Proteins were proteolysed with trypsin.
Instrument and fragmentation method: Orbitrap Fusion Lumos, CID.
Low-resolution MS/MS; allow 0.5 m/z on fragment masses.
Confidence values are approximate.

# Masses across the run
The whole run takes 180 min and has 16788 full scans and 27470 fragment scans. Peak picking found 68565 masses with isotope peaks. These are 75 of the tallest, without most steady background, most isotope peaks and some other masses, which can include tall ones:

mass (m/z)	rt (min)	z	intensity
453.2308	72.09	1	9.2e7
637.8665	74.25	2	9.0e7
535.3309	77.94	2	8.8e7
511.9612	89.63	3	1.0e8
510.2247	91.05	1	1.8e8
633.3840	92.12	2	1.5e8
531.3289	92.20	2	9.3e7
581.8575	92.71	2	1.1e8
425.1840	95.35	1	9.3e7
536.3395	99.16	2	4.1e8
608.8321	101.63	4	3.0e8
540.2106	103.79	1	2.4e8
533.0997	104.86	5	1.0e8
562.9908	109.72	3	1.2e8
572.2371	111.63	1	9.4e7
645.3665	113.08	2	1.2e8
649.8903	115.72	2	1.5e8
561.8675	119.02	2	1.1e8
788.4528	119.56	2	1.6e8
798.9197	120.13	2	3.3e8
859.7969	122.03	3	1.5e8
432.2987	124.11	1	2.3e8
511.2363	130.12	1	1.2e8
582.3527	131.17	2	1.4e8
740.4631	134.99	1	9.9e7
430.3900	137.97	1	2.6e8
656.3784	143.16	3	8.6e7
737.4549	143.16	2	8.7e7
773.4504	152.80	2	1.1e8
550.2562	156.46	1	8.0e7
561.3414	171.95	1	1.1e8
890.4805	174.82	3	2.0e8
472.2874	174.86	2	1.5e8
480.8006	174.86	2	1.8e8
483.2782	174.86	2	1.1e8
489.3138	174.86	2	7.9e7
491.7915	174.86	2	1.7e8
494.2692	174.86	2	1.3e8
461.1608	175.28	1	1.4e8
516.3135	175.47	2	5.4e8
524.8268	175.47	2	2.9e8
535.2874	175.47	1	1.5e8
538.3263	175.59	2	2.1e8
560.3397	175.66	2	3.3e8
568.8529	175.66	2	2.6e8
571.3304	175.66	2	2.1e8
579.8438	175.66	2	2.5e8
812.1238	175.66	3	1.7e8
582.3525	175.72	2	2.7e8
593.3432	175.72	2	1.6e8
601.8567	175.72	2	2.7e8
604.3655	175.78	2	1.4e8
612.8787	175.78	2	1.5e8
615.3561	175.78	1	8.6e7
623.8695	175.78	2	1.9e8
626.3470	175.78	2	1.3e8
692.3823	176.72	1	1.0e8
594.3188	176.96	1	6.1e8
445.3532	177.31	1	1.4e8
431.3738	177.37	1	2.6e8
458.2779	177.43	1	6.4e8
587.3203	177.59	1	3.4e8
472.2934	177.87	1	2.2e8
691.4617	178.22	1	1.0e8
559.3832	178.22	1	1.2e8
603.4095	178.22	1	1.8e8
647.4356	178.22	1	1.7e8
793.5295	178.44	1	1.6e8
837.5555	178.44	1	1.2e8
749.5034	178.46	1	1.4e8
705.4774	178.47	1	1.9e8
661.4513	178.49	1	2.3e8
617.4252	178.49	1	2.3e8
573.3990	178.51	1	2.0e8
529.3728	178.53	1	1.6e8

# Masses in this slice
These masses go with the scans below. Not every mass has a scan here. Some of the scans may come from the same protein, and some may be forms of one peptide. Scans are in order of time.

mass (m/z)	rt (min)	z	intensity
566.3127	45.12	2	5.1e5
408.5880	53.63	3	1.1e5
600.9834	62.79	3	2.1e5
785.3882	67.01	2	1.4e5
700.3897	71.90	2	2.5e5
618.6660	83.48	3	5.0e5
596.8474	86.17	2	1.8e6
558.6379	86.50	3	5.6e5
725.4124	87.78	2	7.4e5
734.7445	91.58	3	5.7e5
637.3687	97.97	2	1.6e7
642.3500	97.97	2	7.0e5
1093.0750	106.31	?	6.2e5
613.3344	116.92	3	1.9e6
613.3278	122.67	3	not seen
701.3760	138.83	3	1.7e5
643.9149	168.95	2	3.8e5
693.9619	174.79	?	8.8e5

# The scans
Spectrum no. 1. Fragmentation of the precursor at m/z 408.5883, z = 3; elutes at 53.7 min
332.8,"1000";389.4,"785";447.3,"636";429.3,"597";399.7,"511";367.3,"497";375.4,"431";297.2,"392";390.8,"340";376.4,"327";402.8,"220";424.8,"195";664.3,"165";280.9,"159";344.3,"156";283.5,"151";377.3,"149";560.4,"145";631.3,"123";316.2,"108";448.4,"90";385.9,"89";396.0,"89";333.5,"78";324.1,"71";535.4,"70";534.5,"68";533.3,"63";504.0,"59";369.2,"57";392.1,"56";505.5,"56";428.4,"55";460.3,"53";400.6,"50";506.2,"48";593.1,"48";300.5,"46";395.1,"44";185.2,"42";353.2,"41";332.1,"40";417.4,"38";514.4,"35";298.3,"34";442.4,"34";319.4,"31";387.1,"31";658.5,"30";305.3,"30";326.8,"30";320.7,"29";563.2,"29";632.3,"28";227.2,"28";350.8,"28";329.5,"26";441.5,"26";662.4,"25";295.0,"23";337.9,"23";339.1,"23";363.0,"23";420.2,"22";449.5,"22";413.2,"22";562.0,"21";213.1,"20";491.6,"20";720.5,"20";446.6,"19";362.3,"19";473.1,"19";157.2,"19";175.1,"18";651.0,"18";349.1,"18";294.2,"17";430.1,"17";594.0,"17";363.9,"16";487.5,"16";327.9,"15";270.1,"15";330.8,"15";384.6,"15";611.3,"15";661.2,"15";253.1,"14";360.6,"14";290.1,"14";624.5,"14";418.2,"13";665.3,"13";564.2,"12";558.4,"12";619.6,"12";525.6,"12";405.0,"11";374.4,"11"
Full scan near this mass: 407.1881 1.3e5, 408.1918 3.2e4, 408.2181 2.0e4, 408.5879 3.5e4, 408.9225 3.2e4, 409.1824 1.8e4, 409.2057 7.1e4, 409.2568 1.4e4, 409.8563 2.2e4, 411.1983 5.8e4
What each peak is:
mz,ion
280.9,y_3(2+)
297.2,b_3(2+)
316.2,y_4(2+)
332.8,b_4(2+)
367.3,b_1
389.4,b_5(2+)
402.8,parent-H2O(3+)
424.8,b_6(2+)
429.3,y_6(2+) or y_2-H2O
447.3,y_2
448.4,y_2 M+1
560.4,y_3
631.3,y_4
632.3,y_4 M+1
664.3,b_4
665.3,b_4 M+1
Proposed peptide: [+229.1629]-HPEALAK[+229.1629] [high, 95%]

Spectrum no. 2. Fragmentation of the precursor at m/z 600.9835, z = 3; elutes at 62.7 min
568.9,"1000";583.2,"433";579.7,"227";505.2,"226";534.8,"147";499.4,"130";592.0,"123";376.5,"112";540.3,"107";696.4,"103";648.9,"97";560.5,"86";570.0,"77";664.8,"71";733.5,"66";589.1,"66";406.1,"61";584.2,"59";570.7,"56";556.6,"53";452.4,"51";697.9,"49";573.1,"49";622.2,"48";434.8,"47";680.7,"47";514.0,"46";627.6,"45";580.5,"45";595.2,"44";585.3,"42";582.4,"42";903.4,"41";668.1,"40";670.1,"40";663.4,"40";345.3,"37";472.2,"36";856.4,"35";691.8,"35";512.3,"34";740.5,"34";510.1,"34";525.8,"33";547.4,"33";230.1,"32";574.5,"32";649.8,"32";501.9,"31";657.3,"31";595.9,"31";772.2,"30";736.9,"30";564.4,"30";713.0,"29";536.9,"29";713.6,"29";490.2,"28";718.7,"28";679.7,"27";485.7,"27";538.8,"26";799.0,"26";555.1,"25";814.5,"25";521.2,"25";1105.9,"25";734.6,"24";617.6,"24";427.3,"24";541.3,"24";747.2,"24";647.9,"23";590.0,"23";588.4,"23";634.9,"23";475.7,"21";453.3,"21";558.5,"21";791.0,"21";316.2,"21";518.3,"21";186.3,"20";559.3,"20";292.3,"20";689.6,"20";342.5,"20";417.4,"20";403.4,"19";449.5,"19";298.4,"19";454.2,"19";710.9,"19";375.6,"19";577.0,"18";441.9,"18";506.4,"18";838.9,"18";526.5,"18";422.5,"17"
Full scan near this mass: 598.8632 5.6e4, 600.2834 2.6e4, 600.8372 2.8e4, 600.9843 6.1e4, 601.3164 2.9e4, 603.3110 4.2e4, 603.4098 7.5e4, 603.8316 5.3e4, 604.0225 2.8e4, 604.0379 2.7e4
What each peak is:
mz,ion
376.5,y_1
499.4,b_7(2+)
505.2,y_2
506.4,y_2 M+1
534.8,b_8(2+)
583.2,b_3
584.2,b_3 M+1
648.9,b_10(2+)
696.4,b_4
733.5,y_4
734.6,y_4 M+1
Proposed peptide: [+229.1629]-ESHLN[+0.9840]GEAEVEK[+229.1629] [high, 90%]

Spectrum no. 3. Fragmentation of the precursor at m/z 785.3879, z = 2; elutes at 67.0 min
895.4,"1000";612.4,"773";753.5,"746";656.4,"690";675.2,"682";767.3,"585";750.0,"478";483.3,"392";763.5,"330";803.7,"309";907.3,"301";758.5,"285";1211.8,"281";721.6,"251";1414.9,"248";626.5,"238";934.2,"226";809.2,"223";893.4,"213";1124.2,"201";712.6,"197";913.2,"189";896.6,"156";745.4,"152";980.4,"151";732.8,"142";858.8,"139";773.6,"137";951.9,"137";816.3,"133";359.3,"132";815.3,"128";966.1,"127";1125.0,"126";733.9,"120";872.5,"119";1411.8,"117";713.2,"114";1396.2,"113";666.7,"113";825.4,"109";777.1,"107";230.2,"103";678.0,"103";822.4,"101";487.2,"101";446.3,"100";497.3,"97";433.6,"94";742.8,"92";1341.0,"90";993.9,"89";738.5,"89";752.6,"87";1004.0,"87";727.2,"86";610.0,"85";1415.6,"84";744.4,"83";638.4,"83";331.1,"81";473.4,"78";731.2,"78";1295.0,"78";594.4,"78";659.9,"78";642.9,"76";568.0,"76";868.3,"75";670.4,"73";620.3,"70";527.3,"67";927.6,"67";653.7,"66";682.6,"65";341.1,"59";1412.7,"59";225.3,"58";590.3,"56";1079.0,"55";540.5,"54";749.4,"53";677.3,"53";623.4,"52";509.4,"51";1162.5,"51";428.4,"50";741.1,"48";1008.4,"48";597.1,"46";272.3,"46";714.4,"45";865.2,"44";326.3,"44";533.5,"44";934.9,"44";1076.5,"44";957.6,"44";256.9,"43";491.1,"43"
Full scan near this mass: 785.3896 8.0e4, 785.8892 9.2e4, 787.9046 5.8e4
What each peak is:
mz,ion
331.1,a_1
359.3,b_1
491.1,y_5
590.3,y_6
675.2,b_5
677.3,y_7
731.2,y_8-NH3
822.4,b_6
893.4,b_7
895.4,y_9
980.4,b_8
1162.5,b_10-H2O
Proposed peptide: [+229.1629]-ESGGDFASVTGGTR [very high, 99%]

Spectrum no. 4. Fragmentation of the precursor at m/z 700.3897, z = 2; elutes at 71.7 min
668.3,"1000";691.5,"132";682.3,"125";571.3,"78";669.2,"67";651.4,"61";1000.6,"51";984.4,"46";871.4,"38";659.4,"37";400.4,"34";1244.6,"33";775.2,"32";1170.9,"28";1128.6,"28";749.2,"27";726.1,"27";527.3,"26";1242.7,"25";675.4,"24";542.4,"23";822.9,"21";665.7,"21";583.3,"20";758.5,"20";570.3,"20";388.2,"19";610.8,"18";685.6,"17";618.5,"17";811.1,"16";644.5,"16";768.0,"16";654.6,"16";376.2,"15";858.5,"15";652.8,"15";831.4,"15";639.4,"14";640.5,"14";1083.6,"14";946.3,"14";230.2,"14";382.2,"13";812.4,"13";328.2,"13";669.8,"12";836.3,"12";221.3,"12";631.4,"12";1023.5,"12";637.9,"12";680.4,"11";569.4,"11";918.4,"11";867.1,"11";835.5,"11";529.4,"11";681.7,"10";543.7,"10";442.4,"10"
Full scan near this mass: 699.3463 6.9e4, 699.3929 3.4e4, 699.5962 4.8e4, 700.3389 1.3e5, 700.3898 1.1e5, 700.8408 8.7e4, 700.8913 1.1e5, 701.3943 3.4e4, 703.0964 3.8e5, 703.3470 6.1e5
What each peak is:
mz,ion
400.4,y_3
542.4,y_10(2+)
659.4,b_5
691.5,parent-H2O(2+)
871.4,b_7
984.4,y_9
1000.6,b_8
1128.6,b_9
Proposed peptide: [+229.1629]-SVGGEVIEQPR [high, 90%]

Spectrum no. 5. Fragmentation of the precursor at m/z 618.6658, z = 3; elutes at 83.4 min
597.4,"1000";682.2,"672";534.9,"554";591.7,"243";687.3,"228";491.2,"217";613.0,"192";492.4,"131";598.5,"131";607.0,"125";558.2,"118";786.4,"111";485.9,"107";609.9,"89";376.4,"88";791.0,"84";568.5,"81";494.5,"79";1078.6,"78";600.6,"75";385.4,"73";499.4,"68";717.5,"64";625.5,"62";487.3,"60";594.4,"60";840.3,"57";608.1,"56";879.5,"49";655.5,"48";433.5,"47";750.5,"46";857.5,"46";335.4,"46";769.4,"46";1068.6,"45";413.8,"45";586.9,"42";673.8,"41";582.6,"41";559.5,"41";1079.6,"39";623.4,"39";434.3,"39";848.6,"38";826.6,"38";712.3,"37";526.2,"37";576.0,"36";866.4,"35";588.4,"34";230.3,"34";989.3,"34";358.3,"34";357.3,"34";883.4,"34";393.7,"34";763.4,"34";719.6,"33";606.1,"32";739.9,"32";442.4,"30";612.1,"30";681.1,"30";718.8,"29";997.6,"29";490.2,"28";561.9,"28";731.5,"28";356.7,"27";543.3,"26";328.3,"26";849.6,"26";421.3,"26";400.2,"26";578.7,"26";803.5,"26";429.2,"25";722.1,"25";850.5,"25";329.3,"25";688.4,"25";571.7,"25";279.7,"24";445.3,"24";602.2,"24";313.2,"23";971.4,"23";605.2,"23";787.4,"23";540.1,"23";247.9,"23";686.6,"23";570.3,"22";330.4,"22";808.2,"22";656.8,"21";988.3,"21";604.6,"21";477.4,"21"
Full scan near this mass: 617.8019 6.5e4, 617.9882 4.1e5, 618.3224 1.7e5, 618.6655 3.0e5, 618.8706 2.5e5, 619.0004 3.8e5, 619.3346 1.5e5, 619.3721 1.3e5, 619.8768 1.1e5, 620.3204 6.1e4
What each peak is:
mz,ion
421.3,y_3
442.4,b_2
499.4,b_3
534.9,b_11(2+)
558.2,y_4
613.0,parent-H2O(3+)
655.5,b_5
687.3,y_5
688.4,y_5 M+1
786.4,y_6
787.4,y_6 M+1
791.0,b_15(2+)
826.6,b_8
857.5,y_7
997.6,b_10
1068.6,b_11
Proposed peptide: [+229.1629]-VIGVGGGGGNAVEHM[+15.9949]VR [very high, 99%]

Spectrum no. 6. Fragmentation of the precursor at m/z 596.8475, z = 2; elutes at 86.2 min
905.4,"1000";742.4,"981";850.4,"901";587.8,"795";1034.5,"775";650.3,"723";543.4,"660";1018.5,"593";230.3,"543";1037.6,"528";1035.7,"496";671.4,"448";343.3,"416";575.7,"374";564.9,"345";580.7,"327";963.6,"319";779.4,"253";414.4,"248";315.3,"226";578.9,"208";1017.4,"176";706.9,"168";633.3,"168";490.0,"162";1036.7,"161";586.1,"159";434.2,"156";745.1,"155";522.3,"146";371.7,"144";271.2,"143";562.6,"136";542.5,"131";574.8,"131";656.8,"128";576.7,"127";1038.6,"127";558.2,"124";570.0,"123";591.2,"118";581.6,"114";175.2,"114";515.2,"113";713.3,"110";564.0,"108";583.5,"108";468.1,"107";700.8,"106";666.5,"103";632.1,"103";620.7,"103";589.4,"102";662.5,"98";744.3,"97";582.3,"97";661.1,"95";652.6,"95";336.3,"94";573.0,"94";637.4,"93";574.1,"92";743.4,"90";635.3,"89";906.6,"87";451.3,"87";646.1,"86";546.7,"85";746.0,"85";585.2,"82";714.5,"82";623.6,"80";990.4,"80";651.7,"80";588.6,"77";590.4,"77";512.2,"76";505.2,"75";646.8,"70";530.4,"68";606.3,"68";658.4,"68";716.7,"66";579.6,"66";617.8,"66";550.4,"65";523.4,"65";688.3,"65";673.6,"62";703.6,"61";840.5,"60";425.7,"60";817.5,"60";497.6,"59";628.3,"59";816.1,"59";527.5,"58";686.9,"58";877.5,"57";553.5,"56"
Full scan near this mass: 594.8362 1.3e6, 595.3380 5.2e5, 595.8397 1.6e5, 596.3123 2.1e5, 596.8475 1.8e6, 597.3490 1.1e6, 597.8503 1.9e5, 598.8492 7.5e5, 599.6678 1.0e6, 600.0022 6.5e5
What each peak is:
mz,ion
175.2,y_1
271.2,y_2-NH3
315.3,a_1
343.3,b_1
414.4,b_2
425.7,y_7(2+)
434.2,y_3-NH3
451.3,y_3
505.2,y_4-NH3
515.2,a_3
522.3,y_4
523.4,y_4 M+1
543.4,b_3
587.8,parent-H2O(2+)
633.3,y_5-NH3
650.3,y_5
671.4,b_4
742.4,b_5
743.4,b_5 M+1
779.4,y_6
850.4,y_7
877.5,a_6
905.4,b_6
906.6,b_6 M+1
1018.5,b_7
Proposed peptide: [+229.1629]-LAEQAYIR [very high, 99%]

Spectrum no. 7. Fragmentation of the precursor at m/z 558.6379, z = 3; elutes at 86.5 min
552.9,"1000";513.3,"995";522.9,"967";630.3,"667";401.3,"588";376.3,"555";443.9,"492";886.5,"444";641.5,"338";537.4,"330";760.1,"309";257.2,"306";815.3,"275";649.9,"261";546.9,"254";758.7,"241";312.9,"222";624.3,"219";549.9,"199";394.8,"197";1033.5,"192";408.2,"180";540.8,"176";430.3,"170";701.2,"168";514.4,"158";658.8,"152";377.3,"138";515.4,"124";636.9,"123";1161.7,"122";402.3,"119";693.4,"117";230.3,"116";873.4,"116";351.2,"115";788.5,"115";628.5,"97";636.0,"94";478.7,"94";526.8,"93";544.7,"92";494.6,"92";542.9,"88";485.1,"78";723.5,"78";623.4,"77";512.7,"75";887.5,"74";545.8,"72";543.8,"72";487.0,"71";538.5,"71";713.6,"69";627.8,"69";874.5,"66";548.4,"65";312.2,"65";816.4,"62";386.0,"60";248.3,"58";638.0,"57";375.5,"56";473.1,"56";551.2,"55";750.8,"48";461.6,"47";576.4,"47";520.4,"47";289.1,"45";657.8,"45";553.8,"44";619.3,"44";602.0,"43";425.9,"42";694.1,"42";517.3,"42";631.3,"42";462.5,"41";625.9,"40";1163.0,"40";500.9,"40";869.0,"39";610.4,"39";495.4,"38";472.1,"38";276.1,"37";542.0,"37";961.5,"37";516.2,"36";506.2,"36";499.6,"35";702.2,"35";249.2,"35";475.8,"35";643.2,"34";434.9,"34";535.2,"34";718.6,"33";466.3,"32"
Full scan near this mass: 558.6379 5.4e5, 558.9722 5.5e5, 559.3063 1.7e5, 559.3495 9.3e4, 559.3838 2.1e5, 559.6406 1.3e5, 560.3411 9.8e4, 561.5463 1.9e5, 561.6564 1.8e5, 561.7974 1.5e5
What each peak is:
mz,ion
257.2,y_2(2+)
351.2,b_5(2+)
376.3,y_1
377.3,y_1 M+1
394.8,y_4(2+)
408.2,b_6(2+)
430.3,y_5(2+)
443.9,b_7(2+)
513.3,y_2
514.4,y_2 M+1
522.9,y_7(2+)
552.9,parent-H2O(3+)
623.4,y_3-H2O
624.3,y_3-NH3
630.3,b_4
631.3,b_4 M+1
636.9,y_9(2+)
641.5,y_3
649.9,b_10(2+)
701.2,b_5
702.2,b_5 M+1
788.5,y_4
815.3,b_6
816.4,b_6 M+1
886.5,b_7
887.5,b_7 M+1
1033.5,b_8
1161.7,b_9
Proposed peptide: [+229.1629]-GDIDANAFQHK[+229.1629] [very high, 99%]

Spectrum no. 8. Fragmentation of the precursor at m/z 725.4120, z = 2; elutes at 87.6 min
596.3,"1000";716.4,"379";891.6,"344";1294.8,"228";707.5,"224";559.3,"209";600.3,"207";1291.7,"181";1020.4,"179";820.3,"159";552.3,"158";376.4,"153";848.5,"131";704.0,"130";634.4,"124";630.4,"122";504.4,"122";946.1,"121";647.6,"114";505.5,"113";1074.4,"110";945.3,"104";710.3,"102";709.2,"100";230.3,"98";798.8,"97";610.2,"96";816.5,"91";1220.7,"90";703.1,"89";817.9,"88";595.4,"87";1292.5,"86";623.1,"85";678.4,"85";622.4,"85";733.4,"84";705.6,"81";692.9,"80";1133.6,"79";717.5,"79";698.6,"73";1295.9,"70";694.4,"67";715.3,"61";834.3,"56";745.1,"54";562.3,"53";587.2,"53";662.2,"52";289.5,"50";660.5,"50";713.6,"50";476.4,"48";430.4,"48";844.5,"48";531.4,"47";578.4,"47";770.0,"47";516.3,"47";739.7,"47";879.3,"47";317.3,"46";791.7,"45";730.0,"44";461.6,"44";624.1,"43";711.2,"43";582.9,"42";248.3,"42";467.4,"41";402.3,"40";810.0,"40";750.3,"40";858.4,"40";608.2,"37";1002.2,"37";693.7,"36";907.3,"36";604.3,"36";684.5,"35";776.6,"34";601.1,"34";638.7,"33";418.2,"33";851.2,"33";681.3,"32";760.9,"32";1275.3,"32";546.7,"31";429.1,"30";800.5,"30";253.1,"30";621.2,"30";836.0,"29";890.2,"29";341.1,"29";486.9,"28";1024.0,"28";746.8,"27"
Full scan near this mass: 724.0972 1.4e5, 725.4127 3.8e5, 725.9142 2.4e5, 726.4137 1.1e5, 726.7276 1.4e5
What each peak is:
mz,ion
317.3,b_1
376.4,y_1
402.3,a_2
430.4,b_2
531.4,a_3
559.3,b_3
630.4,b_4
634.4,y_3
716.4,parent-H2O(2+)
733.4,y_4
816.5,b_6
820.3,y_5
891.6,y_6
945.3,b_7
1020.4,y_7
1074.4,b_8
1133.6,y_8
Proposed peptide: [+229.1629]-SLEASVEEK[+229.1629] [very high, 99%]

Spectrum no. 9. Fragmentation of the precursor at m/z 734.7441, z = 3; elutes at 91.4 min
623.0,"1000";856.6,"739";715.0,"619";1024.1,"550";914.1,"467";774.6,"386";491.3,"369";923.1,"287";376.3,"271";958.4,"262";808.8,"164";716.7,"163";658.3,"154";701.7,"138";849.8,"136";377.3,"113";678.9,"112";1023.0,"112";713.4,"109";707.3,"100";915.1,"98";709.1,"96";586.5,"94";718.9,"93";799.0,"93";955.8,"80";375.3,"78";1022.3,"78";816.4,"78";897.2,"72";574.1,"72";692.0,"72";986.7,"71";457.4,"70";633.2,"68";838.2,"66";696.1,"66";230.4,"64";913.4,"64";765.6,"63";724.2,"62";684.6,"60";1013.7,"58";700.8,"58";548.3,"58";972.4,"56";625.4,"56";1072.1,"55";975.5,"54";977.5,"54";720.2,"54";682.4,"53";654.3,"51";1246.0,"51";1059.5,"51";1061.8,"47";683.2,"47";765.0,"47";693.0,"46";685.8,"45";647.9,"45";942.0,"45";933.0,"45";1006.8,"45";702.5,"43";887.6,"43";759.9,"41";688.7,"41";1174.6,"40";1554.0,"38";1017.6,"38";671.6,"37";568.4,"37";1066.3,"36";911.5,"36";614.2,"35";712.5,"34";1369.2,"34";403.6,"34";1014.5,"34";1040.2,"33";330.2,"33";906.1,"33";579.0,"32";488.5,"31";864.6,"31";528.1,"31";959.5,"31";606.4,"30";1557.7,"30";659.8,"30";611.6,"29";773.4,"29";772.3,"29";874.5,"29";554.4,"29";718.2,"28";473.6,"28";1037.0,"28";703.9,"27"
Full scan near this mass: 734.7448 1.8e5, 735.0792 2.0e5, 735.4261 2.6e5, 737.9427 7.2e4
What each peak is:
mz,ion
376.3,y_1
457.4,b_2
491.3,y_2
568.4,b_3-H2O
586.5,b_3
606.4,y_3
623.0,y_7(2+)
658.3,b_8(2+)
709.1,y_9(2+)
715.0,b_9(2+)
774.6,y_5
799.0,b_11(2+)
808.8,y_11(2+)
856.6,b_12(2+)
887.6,y_6
914.1,b_13(2+)
923.1,y_13(2+)
958.4,b_7
959.5,b_7 M+1
Proposed peptide: [+229.1629]-QVEEAGDK[+229.1629]LPADDK[+229.1629] [very high, 99%]

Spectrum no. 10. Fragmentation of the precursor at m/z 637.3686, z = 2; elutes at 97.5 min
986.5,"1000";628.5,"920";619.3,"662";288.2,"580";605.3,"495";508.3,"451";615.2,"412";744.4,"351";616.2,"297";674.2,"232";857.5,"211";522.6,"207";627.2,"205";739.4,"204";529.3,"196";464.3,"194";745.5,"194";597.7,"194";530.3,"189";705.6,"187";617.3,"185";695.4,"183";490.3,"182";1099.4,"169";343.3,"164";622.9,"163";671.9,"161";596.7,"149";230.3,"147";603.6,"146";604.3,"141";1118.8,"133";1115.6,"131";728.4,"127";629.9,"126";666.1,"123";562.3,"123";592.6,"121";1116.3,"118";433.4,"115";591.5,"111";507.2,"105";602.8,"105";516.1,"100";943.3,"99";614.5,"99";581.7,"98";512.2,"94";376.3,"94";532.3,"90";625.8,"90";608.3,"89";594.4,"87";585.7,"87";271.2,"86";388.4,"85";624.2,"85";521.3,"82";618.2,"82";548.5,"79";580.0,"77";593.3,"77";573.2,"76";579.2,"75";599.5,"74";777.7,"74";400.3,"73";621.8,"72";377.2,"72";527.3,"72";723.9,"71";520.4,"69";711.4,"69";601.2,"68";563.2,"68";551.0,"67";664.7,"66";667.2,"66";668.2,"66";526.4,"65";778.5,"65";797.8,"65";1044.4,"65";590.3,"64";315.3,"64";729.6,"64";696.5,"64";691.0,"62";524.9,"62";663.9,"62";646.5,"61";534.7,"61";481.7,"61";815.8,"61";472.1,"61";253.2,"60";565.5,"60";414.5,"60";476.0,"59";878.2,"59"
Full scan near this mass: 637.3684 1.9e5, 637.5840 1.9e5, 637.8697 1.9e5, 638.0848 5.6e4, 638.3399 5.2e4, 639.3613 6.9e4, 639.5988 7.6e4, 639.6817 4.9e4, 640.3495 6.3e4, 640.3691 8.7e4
What each peak is:
mz,ion
271.2,y_2-NH3
288.2,y_2
400.3,y_3-NH3
516.1,b_3
615.2,b_4
628.5,parent-H2O(2+)
744.4,b_5
745.5,b_5 M+1
857.5,b_6
986.5,b_7
1099.4,b_8
Proposed peptide: [+229.1629]-TQGVELEIR [very high, 99%]

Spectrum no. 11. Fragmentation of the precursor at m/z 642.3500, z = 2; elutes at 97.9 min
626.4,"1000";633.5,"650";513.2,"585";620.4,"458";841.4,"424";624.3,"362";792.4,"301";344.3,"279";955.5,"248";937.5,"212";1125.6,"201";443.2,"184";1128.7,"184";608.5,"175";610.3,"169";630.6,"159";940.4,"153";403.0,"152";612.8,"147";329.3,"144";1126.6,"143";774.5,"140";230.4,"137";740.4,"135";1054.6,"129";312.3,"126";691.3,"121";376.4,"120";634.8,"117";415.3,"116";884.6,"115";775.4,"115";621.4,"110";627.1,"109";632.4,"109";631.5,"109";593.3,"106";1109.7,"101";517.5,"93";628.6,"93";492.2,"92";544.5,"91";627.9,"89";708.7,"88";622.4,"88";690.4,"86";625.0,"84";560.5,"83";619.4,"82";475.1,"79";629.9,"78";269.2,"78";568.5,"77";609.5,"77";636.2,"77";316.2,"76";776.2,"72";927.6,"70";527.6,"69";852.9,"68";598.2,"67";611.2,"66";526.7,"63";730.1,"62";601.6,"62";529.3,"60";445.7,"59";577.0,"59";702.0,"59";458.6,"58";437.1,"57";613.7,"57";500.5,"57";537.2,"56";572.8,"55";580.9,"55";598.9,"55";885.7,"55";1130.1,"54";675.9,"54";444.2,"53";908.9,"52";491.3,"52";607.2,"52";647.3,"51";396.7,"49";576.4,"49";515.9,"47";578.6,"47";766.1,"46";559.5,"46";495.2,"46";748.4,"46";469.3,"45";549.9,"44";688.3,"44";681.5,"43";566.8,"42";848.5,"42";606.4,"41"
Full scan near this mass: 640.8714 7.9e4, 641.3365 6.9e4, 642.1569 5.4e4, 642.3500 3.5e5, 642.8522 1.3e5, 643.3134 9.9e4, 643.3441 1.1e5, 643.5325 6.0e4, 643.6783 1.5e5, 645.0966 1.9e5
What each peak is:
mz,ion
316.2,a_1
329.3,y_3
344.3,b_1
415.3,a_2
443.2,b_2
444.2,b_2 M+1
492.2,y_4
593.3,y_5
633.5,parent-H2O(2+)
691.3,b_4
740.4,y_6
774.5,b_5-H2O
792.4,b_5
841.4,y_7
937.5,b_6-H2O
940.4,y_8
955.5,b_6
Proposed peptide: [+229.1629]-NVTFTYPGR [very high, 99%]

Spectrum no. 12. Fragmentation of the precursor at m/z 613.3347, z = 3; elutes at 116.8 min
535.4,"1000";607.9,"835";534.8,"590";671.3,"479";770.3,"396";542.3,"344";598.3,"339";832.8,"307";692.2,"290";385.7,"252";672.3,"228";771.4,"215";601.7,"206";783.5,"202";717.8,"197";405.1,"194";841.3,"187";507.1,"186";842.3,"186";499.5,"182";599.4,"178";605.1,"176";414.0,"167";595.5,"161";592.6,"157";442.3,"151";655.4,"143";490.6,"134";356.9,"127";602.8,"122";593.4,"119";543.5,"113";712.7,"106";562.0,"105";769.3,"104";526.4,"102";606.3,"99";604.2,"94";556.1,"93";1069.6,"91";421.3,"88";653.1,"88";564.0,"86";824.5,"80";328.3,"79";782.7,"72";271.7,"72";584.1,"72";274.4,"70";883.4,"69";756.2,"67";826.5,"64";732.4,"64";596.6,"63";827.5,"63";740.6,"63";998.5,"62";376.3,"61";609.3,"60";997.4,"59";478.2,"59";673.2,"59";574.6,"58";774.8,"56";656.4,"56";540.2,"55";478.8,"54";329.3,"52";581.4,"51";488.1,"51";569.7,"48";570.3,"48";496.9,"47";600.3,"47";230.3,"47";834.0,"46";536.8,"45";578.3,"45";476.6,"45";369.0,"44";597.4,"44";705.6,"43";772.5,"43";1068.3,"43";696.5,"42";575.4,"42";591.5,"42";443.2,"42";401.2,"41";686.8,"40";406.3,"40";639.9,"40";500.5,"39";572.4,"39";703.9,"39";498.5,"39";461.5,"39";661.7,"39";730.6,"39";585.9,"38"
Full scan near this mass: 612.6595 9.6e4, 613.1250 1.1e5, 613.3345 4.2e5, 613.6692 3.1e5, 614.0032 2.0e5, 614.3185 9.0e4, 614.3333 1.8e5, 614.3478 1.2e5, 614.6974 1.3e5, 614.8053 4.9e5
Relative to scan 5, the neutral mass is about 15.99 Da lighter. Shared peaks include scan 5's b_5, b_8, b_10 and b_11(2+). Moved by the same mass: scan 5's y_3 to 405.1, y_4 to 542.3, y_5 to 671.3, y_6 to 770.3, y_7 to 841.3.
What each peak is:
mz,ion
405.1,y_3
414.0,b_8(2+)
421.3,y_7(2+)
442.3,b_2 or b_9(2+)
478.2,y_8(2+)
499.5,b_10(2+) or b_3
507.1,y_9(2+)
534.8,b_11(2+)
535.4,y_10(2+)
542.3,y_4
543.5,y_4 M+1
564.0,y_11(2+)
592.6,y_12(2+)
598.3,b_4
599.4,b_4 M+1
655.4,b_5
656.4,b_5 M+1
671.3,y_5
672.3,y_5 M+1
717.8,b_14(2+)
769.3,b_7
770.3,y_6
771.4,y_6 M+1
826.5,b_8
832.8,b_16(2+)
841.3,y_7
883.4,b_9
997.4,b_10
1069.6,y_10
Proposed peptide: [+229.1629]-VIGVGGGGGNAVEHMVR [very high, 99%]

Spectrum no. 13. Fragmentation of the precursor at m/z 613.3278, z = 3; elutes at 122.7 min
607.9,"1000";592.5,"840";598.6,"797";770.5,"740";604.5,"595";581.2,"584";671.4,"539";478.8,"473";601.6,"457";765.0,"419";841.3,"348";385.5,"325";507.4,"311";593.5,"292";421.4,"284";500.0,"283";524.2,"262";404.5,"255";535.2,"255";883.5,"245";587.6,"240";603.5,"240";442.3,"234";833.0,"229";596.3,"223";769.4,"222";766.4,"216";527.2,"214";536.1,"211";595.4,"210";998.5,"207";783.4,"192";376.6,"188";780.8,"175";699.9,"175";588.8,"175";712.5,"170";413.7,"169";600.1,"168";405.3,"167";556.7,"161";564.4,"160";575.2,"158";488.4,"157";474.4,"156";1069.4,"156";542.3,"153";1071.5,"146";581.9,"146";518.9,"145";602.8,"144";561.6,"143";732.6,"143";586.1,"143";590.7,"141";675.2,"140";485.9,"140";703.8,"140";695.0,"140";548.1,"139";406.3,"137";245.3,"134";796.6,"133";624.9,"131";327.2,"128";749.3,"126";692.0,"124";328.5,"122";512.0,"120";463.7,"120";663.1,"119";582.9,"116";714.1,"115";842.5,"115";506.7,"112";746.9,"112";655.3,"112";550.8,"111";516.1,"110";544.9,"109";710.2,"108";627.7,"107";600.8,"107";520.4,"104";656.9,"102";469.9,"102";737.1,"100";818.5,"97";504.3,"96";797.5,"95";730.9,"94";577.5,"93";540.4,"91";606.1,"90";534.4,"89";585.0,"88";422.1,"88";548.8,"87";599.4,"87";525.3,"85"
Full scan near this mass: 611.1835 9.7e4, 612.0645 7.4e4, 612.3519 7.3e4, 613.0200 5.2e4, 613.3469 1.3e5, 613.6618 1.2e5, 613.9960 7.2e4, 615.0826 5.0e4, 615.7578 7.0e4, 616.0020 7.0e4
The same precursor as scan 12, but 6 min later. Recurring here: scan 12's b_4, b_7, b_9, y_4, y_5, y_6, y_7 and y_12(2+).
What each peak is:
mz,ion
442.3,b_2 or b_9(2+)
535.2,b_11(2+) or y_10(2+)
542.3,y_4
592.5,y_12(2+)
598.6,b_4
599.4,b_4 M+1
671.4,y_5
712.5,b_6
769.4,b_7
770.5,y_6
841.3,y_7
842.5,y_7 M+1
883.5,b_9
Proposed peptide: [+229.1629]-VIGVGGGGGNAVEHMVR [high, 90%]

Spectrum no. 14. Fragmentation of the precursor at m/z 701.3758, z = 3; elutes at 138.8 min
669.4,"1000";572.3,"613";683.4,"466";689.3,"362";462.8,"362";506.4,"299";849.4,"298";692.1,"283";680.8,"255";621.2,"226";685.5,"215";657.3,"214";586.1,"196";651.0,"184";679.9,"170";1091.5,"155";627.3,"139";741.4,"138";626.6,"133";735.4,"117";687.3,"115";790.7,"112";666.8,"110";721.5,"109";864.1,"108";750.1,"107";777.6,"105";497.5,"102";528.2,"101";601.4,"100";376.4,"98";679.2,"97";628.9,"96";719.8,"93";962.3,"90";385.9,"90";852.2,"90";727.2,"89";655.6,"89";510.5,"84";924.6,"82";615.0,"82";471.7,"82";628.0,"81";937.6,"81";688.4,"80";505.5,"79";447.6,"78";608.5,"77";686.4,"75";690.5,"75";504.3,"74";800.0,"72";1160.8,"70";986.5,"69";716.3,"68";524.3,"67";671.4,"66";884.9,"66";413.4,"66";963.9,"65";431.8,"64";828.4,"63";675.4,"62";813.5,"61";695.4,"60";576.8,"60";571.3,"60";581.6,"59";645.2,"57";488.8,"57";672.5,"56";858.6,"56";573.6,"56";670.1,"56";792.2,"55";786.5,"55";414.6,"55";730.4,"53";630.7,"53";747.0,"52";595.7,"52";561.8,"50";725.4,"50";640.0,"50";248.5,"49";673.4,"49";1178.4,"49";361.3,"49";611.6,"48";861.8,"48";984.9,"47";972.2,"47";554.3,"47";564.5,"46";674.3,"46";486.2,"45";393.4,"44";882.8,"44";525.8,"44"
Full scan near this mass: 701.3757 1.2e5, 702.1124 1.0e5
What each peak is:
mz,ion
376.4,y_1
385.9,y_4(2+)
462.8,y_6(2+)
504.3,y_2
506.4,y_7(2+) or b_2
621.2,b_3
627.3,y_9(2+)
666.8,b_10(2+)
735.4,b_11(2+)
741.4,y_11(2+)
800.0,b_12(2+)
849.4,b_5
864.1,b_13(2+)
924.6,y_6
962.3,b_6
1091.5,b_7
1178.4,b_8
Proposed peptide: [+229.1629]-LYDLDIESPGHEQK[+229.1629] [very high, 99%]

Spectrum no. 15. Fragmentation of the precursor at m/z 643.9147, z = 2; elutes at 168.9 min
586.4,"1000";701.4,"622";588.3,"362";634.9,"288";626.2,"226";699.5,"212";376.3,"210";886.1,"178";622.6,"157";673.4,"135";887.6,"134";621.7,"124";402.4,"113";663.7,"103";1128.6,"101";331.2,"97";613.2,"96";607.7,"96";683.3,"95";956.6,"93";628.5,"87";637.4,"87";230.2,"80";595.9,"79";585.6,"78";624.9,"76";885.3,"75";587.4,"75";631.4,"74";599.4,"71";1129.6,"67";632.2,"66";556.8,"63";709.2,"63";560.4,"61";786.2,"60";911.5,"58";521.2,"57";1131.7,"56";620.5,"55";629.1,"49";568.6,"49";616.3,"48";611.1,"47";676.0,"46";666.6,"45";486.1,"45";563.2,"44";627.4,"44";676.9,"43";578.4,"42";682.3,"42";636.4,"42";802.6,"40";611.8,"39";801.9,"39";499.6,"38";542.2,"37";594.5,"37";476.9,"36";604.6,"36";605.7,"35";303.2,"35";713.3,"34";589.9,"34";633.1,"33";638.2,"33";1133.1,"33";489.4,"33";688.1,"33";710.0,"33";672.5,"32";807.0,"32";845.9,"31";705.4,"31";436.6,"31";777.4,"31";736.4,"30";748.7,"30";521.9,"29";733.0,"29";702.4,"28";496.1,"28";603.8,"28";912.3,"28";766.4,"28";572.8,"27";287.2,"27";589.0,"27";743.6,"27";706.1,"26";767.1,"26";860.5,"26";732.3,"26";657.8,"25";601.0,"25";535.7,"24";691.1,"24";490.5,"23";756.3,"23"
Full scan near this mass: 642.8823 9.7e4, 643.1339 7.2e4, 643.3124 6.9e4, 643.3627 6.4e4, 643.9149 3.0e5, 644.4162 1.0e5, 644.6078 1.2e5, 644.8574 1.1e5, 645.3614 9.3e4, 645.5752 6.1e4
What each peak is:
mz,ion
303.2,a_1
331.2,b_1
376.3,y_1
402.4,b_2
489.4,y_2
560.4,a_3
586.4,y_3
587.4,y_3 M+1
588.3,b_3
634.9,parent-H2O(2+)
673.4,a_4
683.3,b_4-H2O
699.5,y_4
701.4,b_4
702.4,b_4 M+1
911.5,b_6
912.3,b_6 M+1
956.6,y_6
Proposed peptide: [+229.1629]-TAWIPLK[+229.1629] [very high, 98%]

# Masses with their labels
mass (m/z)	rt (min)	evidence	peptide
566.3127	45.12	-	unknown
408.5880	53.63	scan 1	[+229.1629]-HPEALAK[+229.1629]
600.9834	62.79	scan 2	[+229.1629]-ESHLN[+0.9840]GEAEVEK[+229.1629]
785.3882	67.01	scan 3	[+229.1629]-ESGGDFASVTGGTR
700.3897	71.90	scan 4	[+229.1629]-SVGGEVIEQPR
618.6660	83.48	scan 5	[+229.1629]-VIGVGGGGGNAVEHM[+15.9949]VR
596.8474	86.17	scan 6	[+229.1629]-LAEQAYIR
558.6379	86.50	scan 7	[+229.1629]-GDIDANAFQHK[+229.1629]
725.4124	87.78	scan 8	[+229.1629]-SLEASVEEK[+229.1629]
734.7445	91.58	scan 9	[+229.1629]-QVEEAGDK[+229.1629]LPADDK[+229.1629]
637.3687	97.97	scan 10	[+229.1629]-TQGVELEIR
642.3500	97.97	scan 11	[+229.1629]-NVTFTYPGR
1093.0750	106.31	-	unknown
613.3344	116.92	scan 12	[+229.1629]-VIGVGGGGGNAVEHMVR
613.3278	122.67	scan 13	[+229.1629]-VIGVGGGGGNAVEHMVR
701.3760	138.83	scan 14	[+229.1629]-LYDLDIESPGHEQK[+229.1629]
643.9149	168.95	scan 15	[+229.1629]-TAWIPLK[+229.1629]
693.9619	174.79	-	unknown